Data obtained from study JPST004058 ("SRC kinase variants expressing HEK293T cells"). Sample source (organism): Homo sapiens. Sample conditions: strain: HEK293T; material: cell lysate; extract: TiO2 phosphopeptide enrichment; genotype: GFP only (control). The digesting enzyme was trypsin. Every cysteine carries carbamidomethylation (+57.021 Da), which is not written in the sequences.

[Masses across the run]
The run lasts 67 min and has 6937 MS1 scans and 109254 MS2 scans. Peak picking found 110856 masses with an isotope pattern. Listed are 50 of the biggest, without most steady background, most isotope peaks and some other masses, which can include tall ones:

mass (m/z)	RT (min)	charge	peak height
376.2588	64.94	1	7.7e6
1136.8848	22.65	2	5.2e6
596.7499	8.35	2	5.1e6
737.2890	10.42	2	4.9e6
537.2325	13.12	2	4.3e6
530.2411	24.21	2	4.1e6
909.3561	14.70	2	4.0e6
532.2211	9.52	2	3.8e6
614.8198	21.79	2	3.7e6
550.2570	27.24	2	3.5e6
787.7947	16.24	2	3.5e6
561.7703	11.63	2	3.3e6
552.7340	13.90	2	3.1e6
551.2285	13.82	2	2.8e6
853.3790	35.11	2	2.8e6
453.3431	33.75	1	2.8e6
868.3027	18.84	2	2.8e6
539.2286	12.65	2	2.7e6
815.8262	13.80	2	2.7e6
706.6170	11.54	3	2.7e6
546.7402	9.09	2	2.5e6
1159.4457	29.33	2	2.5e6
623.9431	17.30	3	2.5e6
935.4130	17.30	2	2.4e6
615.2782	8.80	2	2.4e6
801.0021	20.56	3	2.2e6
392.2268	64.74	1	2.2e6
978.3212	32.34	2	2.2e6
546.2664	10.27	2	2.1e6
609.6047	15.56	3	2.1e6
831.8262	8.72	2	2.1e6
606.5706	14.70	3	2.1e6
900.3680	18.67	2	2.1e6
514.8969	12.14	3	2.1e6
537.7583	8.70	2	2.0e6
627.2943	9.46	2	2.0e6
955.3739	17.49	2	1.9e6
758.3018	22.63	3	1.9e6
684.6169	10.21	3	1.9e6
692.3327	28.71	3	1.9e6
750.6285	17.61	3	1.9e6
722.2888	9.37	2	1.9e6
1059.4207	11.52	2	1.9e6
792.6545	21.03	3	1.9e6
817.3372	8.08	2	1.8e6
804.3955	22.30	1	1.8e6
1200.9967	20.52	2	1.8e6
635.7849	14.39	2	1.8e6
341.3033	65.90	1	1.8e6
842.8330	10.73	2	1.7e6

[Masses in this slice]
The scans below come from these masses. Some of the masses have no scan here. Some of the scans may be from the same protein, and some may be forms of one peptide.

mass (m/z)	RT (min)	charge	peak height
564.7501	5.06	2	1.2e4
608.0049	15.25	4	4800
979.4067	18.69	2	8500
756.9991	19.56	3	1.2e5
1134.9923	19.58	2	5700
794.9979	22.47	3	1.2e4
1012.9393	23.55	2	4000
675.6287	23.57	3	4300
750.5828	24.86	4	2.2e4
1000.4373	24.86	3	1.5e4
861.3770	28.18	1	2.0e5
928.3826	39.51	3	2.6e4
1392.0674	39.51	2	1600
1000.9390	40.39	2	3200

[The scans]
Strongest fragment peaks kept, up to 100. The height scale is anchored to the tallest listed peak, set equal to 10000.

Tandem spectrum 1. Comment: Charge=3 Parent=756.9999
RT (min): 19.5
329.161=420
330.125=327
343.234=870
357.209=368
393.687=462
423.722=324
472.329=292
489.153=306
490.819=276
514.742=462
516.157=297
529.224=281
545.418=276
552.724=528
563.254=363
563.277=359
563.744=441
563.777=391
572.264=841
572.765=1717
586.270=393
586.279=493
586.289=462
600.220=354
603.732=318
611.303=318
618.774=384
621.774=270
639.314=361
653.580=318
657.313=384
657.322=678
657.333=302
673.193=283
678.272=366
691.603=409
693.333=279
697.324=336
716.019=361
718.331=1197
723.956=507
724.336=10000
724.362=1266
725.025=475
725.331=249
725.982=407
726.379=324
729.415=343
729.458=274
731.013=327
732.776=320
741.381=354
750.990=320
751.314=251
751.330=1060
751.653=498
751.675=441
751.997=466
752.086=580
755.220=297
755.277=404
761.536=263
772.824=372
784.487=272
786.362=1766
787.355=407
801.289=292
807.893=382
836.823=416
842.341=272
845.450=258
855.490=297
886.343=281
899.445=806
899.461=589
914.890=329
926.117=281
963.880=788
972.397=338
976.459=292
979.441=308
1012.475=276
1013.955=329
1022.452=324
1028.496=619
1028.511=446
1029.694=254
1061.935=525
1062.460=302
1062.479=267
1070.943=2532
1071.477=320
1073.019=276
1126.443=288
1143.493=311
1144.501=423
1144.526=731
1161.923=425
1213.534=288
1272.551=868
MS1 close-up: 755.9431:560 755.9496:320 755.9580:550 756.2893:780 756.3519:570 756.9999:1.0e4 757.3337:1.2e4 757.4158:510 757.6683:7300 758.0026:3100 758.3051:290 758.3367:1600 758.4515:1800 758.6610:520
Plausible peptides: {"KGAAEEAELEDS[Phospho]DDEEKPVK": 0.99}
Protein: Tuftelin-interacting protein 11 (TFIP11, Q9UBB9)
Peak assignments: b7++ at 329.161, y3+ at 343.234, b8++ at 393.687, b10++ at 514.742, b11-H2O++ at 563.254, y9++ at 563.744, b11++ at 572.264, b6+ at 586.279, b7-H2O+ at 639.314, b7+ at 657.322, y12-H3PO4++ at 693.333, p-H3PO4+++ at 724.336, y6+ at 729.415, p-H2O+++ at 750.990, p-NH3+++ at 751.314, p-NH3+++ M+1 at 751.653, b8+ at 786.362, y14++ at 842.341, b9+ at 899.445, b17-H3PO4++ at 914.890, b17++ at 963.880, b10+ at 1028.496, b19++ at 1061.935, y19++ at 1070.943, y11-H3PO4+ at 1272.551

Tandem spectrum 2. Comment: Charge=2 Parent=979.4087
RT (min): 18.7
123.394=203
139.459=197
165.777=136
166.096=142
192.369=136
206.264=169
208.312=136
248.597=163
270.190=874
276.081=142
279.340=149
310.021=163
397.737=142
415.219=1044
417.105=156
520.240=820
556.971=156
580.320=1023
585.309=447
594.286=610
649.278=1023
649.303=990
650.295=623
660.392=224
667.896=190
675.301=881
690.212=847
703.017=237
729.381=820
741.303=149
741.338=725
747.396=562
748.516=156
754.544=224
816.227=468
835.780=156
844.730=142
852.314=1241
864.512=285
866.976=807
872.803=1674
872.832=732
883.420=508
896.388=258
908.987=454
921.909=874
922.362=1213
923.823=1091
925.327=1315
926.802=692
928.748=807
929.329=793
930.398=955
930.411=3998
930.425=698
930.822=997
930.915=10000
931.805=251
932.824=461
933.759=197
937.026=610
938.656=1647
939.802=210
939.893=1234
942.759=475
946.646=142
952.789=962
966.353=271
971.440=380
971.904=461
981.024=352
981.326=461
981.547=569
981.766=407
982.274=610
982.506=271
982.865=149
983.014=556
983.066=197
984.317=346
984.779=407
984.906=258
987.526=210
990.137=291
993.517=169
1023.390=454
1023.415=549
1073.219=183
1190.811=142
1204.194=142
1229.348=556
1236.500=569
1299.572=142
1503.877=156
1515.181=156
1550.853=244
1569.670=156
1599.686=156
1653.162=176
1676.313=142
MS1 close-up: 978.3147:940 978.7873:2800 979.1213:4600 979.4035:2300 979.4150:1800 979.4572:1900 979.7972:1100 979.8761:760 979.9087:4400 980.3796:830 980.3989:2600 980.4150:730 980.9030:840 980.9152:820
Plausible peptides: {"LRPSTS[Phospho]VDEEDEESER": 0.45, "LRPS[Phospho]TSVDEEDEESER": 0.30, "LRPST[Phospho]SVDEEDEESER": 0.15}
The fragments leave the site open.
Protein: Histone-lysine N-methyltransferase SETD1B (SETD1B, Q9UPS6)
Peak assignments (best match): b2+ at 270.190, y4+ at 520.240, y5+ at 649.278, p-H3PO4++ at 930.411, y10+ at 1236.500

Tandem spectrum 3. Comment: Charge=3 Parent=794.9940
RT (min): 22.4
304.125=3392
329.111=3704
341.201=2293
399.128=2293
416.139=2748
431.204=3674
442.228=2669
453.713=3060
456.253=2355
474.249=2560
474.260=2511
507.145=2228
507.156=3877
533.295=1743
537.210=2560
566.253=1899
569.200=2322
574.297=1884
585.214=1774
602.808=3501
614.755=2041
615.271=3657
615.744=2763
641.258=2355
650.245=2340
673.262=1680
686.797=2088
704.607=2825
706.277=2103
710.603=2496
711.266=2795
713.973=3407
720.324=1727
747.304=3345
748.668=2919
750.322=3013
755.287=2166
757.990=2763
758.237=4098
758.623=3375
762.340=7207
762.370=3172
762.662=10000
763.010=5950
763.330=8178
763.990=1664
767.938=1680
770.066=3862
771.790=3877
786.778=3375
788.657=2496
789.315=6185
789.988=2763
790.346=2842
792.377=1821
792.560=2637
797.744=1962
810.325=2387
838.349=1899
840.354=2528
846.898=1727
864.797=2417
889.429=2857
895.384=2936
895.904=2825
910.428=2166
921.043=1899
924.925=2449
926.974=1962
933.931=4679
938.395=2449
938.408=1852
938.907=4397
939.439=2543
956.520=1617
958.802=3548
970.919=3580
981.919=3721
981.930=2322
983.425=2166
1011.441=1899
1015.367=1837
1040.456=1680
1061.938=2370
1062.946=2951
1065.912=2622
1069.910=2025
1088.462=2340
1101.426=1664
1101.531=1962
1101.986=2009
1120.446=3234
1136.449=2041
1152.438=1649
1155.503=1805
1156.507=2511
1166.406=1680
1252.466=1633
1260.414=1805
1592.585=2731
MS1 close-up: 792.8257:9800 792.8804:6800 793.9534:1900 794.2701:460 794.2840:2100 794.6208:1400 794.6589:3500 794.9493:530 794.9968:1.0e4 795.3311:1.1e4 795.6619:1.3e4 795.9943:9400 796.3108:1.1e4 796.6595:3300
Plausible peptides: {"GSDCSSLSESESTKGS[Phospho]ADCLPK at M+1": 0.45}
Protein: C-myc promoter-binding protein (DENND4A, Q7Z401), if the peptide is right
Peak assignments: b5+ at 507.145, y12++ at 686.797, p-H2O+++ at 788.657, y15++ at 838.349, y17-H3PO4++ at 889.429, y17++ at 938.408, y17++ M+1 at 938.907, y18++ at 981.919, y19++ at 1061.938, b20++ at 1069.910, y10+ at 1156.507

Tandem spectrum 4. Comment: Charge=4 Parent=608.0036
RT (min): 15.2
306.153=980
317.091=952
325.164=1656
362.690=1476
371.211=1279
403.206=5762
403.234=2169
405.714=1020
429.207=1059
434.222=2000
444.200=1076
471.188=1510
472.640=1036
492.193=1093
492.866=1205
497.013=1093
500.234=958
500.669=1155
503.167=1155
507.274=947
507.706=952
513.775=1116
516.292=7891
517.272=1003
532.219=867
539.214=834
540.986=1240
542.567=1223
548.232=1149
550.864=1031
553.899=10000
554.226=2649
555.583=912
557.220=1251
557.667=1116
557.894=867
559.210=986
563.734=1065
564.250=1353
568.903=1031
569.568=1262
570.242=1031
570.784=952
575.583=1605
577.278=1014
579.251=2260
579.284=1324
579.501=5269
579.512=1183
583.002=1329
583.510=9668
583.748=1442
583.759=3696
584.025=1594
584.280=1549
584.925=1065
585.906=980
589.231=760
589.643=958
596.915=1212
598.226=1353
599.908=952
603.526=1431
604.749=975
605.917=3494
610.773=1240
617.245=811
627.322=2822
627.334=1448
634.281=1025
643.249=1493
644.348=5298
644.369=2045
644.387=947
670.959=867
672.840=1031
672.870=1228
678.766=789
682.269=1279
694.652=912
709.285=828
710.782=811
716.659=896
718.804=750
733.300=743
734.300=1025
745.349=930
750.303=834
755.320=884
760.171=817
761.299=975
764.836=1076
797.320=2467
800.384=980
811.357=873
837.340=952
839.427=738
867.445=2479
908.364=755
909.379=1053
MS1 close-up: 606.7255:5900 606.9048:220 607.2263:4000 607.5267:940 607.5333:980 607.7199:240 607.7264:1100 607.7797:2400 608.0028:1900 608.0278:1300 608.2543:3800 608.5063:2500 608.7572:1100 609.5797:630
Plausible peptides: {"GMKDDKEEEEDGTGS[Phospho]PQLNNR": 0.90}
Protein: Beta-arrestin-1 (ARRB1, P49407)
Peak assignments: y6-NH3++ at 362.690, y6++ at 371.211, y3+ at 403.206, y7-H3PO4++ at 405.714, y8-H3PO4++ at 434.222, int EEED at 503.167, y4+ at 516.292, y11-H3PO4++ at 570.784, p-H3PO4++++ at 583.510, p-H3PO4++++ M+1 at 583.759, y5-NH3+ at 627.322, y5+ at 644.348, b12++ at 682.269, b14++ at 761.299, y8-H3PO4+ at 867.445, b17-H3PO4++ at 908.364

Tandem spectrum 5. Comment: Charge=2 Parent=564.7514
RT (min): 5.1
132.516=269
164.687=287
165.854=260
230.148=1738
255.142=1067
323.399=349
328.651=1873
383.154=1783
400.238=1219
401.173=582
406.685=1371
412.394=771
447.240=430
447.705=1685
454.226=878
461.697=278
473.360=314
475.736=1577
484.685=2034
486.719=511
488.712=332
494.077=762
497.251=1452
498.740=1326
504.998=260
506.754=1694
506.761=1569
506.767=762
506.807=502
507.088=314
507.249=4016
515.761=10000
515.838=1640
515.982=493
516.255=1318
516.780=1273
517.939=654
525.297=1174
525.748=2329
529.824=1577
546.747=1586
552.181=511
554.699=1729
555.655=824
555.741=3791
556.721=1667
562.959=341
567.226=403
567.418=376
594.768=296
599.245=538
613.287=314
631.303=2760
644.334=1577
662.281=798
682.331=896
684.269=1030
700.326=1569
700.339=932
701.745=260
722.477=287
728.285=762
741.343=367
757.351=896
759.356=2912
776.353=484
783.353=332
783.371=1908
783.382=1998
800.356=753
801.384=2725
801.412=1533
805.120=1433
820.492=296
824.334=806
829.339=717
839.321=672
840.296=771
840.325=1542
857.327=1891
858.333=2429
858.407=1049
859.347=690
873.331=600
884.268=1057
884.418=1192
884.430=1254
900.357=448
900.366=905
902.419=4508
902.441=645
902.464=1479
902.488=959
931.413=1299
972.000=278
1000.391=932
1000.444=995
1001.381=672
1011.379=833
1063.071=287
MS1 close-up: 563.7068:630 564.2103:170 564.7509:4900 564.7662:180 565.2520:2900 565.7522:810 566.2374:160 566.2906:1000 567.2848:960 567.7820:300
Plausible peptides: {"KTTS[Phospho]TEEPR": 0.95}
Protein: Intermembrane lipid transfer protein VPS13D (VPS13D, Q5THJ4)
Peak assignments: b2+ at 230.148, y2-NH3+ at 255.142, p-H3PO4++ at 515.761, p-H2O++ at 555.741, b5+ at 599.245, y5-H2O+ at 613.287, y5+ at 631.303, y6-H3PO4+ at 700.326, b6+ at 728.285, b7-H3PO4+ at 759.356, y7-H3PO4+ at 801.384, b7-H2O+ at 839.321, b7-NH3+ at 840.296, b7+ at 857.327, y8-H3PO4+ at 902.419, y8+ at 1000.391

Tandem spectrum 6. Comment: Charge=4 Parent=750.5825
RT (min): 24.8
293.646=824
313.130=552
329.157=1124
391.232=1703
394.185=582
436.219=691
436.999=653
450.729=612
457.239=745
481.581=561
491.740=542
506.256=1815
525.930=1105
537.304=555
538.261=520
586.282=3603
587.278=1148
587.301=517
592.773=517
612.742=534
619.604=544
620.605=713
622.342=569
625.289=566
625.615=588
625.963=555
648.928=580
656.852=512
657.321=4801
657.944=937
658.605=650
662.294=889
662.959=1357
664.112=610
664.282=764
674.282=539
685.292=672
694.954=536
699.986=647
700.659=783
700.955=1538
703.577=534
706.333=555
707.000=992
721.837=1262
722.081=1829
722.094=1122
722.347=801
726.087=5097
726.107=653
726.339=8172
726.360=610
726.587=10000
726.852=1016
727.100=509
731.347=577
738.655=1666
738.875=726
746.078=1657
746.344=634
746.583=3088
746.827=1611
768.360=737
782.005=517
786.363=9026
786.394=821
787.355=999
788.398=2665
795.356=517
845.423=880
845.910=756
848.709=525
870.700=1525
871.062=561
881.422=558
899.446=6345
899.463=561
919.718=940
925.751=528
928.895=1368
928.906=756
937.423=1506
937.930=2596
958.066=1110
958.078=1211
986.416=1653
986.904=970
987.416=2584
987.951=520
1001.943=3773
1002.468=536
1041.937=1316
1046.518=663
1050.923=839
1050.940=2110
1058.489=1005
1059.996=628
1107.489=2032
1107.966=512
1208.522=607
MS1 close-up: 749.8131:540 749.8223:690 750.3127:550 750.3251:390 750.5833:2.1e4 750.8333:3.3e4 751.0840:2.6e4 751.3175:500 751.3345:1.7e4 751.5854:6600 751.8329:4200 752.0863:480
Against scan 1, the neutral mass is about 730.32 Da heavier. Shared peaks include scan 1's b6+, b7+, b7++, b8+ and b9+. Moved by the same mass, divided by the ion's charge: scan 1's y9++ to 928.906 (y15++ here).
Plausible peptides: {"KGAAEEAELEDS[Phospho]DDEEKPVKQDDFPK": 0.90}
Protein: Tuftelin-interacting protein 11 (TFIP11, Q9UBB9)
Peak assignments: b6++ at 293.646, b7++ at 329.157, y3+ at 391.232, b5+ at 457.239, y4+ at 506.256, b6+ at 586.282, y15+++ at 619.604, y11-H2O++ at 656.852, b7+ at 657.321, y16+++ at 657.944, b13-H3PO4++ at 664.282, y17+++ at 700.955, p-H3PO4++++ at 726.087, p-H3PO4++++ M+1 at 726.339, p-H3PO4++++ M+2 at 726.587, y6-H2O+ at 731.347, y18+++ at 738.655, p-H2O++++ at 746.078, b8-H2O+ at 768.360, b8+ at 786.363, b9-H2O+ at 881.422, b9+ at 899.446, y15++ at 928.906, y16-H3PO4++ at 937.423, y16-H3PO4++ M+1 at 937.930, y16++ at 986.416, y17-H3PO4++ at 1001.943, y17-H2O++ at 1041.937, y17++ at 1050.940, y18-H3PO4++ at 1058.489, y18++ at 1107.489

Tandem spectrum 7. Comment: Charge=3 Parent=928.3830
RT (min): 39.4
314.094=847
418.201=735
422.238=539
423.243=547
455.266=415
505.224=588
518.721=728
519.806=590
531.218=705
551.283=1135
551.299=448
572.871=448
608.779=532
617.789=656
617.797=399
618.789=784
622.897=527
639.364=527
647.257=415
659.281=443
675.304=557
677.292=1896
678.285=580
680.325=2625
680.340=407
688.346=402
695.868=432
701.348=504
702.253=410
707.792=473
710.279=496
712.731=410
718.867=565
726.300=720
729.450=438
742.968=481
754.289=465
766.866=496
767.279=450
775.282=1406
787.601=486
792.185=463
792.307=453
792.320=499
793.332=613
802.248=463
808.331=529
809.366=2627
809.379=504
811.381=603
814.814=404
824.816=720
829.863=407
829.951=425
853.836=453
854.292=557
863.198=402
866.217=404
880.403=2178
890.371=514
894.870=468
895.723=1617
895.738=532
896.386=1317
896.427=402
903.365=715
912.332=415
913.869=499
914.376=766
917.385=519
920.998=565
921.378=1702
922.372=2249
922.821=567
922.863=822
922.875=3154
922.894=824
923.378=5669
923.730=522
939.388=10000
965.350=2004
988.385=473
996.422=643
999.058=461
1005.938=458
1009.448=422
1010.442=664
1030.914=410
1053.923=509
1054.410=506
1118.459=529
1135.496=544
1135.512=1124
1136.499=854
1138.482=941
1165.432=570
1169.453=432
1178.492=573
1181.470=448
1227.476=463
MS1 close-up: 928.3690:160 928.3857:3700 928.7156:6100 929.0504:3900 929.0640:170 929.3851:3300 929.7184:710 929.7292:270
Plausible peptides: {"TTQSMQDFPVVDS[Phospho]EEEAEEEFQK": 0.99}
Protein: Tuftelin-interacting protein 11 (TFIP11, Q9UBB9)
Peak assignments: y3+ at 422.238, y8++ at 505.224, b5-H2O+ at 531.218, y4+ at 551.283, b6-H2O+ at 659.281, b6+ at 677.292, y5+ at 680.325, y12-H3PO4++ at 726.300, y12++ at 775.282, b7+ at 792.320, y6+ at 809.366, y13++ at 824.816, y7+ at 880.403, p-H3PO4+++ at 895.723, y15-H2O++ at 913.869, y15-H2O++ M+1 at 914.376, b8-H2O+ at 921.378, p-H2O+++ at 922.372, y15++ at 922.875, y15++ M+1 at 923.378, b8+ at 939.388, y8+ at 1009.448, y17++ at 1053.923, b10+ at 1135.512, y9+ at 1138.482

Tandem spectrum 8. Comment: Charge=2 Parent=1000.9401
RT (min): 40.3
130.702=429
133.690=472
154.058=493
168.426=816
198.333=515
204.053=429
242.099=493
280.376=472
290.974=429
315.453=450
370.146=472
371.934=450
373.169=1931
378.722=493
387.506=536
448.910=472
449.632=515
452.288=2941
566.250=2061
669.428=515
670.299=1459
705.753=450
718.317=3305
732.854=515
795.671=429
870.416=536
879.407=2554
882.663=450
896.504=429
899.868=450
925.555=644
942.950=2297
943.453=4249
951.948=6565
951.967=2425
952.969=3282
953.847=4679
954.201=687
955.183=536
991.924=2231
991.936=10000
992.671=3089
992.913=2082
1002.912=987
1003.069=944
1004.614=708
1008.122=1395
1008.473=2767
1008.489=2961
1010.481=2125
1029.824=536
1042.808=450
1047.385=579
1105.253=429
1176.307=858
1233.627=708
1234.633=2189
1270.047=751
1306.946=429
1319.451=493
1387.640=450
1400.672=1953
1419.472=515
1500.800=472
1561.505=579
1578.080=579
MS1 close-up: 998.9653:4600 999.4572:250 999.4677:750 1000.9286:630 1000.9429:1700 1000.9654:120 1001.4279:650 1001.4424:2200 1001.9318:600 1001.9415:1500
Plausible peptides: {"EKDDLS[Phospho]PQPLMTDFER": 0.90}
Protein: Intermembrane lipid transfer protein VPS13D (VPS13D, Q5THJ4)
Peak assignments: b3+ at 373.169, y4+ at 566.250, b6-H3PO4+ at 670.299, b12++ at 718.317, p-H3PO4++ at 951.948, p-H2O++ at 991.936, y8+ at 1008.489

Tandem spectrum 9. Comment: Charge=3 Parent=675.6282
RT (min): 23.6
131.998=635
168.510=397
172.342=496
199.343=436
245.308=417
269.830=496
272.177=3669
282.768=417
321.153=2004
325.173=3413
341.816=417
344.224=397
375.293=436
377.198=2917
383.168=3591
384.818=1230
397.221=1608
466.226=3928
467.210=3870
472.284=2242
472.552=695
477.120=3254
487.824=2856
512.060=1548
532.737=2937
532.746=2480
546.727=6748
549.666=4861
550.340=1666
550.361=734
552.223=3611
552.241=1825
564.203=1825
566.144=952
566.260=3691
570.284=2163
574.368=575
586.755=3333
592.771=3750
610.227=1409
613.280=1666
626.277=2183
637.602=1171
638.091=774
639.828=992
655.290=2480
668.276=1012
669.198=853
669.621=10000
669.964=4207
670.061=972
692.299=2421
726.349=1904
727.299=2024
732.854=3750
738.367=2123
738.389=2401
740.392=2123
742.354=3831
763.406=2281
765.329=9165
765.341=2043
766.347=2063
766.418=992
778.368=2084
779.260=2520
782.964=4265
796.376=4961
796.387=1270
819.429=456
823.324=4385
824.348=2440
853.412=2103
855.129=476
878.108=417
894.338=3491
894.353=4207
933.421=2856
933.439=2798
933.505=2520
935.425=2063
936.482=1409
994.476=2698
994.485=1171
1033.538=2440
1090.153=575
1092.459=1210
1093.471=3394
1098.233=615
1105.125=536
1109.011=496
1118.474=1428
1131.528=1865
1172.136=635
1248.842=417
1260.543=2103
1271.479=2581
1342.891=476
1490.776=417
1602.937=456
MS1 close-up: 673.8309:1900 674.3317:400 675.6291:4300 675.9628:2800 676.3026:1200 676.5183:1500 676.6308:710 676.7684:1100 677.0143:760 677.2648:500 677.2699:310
Plausible peptides: {"SDKS[Phospho]PDLAPTPAPQST[Phospho]PR": 0.40, "S[Phospho]DKSPDLAPTPAPQST[Phospho]PR": 0.25, "SDKS[Phospho]PDLAPTPAPQS[Phospho]TPR": 0.15, "S[Phospho]DKSPDLAPTPAPQS[Phospho]TPR": 0.10}
The fragments leave the site open.
Protein: Eukaryotic translation initiation factor 2A (EIF2A, Q9BY44)
Peak assignments (best match): y6++ at 383.168, y8++ at 467.210, b10++ at 546.727, y10++ at 566.260, b11-NH3++ at 586.755, y11-H2O++ at 592.771, y5+ at 668.276, p-H2O+++ at 669.621, p-NH3+++ at 669.964, y7-H3PO4+ at 738.389, y6+ at 765.329, b8-H3PO4+ at 796.387, b7+ at 823.324, b8+ at 894.353, y8+ at 933.421, y9-H3PO4+ at 936.482, b10-H3PO4+ at 994.485, y10-H3PO4+ at 1033.538, b10+ at 1092.459, y10+ at 1131.528, b12+ at 1260.543

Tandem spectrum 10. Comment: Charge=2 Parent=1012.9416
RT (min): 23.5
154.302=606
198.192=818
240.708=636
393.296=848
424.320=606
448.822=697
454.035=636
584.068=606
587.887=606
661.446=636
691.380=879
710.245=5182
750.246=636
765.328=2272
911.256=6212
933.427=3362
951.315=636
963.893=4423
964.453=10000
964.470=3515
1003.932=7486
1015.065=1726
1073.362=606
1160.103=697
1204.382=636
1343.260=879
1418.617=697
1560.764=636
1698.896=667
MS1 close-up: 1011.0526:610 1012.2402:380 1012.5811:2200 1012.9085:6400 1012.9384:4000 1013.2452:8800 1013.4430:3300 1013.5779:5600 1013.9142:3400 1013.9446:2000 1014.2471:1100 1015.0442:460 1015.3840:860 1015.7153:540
Plausible peptides: {"S[Phospho]DKSPDLAPTPAPQST[Phospho]PR": 0.20, "SDKS[Phospho]PDLAPTPAPQST[Phospho]PR": 0.15, "S[Phospho]DKSPDLAPTPAPQS[Phospho]TPR": 0.10, "SDKS[Phospho]PDLAPTPAPQS[Phospho]TPR": 0.10}
The fragments leave the site open.
Protein: Eukaryotic translation initiation factor 2A (EIF2A, Q9BY44), if the peptide is right
Peak assignments (best match): b6+ at 710.245, y6+ at 765.328, y8+ at 933.427, p-H2O++ at 1003.932

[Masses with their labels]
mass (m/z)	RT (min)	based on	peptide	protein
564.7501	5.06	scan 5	KTTS[Phospho]TEEPR	VPS13D
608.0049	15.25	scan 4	GMKDDKEEEEDGTGS[Phospho]PQLNNR	ARRB1
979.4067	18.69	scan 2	LRPSTS[Phospho]VDEEDEESER (site uncertain)	SETD1B
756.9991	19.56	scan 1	KGAAEEAELEDS[Phospho]DDEEKPVK	TFIP11
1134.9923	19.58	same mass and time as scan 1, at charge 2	KGAAEEAELEDS[Phospho]DDEEKPVK	TFIP11
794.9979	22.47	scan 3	GSDCSSLSESESTKGS[Phospho]ADCLPK at M+1 (only a guess)	DENND4A, if the peptide is right
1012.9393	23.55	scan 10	S[Phospho]DKSPDLAPTPAPQST[Phospho]PR (only a guess)	EIF2A, if the peptide is right
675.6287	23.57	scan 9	SDKS[Phospho]PDLAPTPAPQST[Phospho]PR (site uncertain)	EIF2A
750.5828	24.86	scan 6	KGAAEEAELEDS[Phospho]DDEEKPVKQDDFPK	TFIP11
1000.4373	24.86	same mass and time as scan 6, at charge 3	KGAAEEAELEDS[Phospho]DDEEKPVKQDDFPK	TFIP11
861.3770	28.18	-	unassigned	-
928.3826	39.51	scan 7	TTQSMQDFPVVDS[Phospho]EEEAEEEFQK	TFIP11
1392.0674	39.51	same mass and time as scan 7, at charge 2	TTQSMQDFPVVDS[Phospho]EEEAEEEFQK	TFIP11
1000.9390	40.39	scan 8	EKDDLS[Phospho]PQPLMTDFER	VPS13D

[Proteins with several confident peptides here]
- Scans 1, 6 and 7: 3 peptides of Tuftelin-interacting protein 11 (TFIP11, Q9UBB9). These scans cover residues 87-112 and 198-220 of its 837 residues.
- Scans 5 and 8: 2 peptides of Intermembrane lipid transfer protein VPS13D (VPS13D, Q5THJ4). These scans cover residues 1133-1148 and 2090-2098 of its 4388 residues.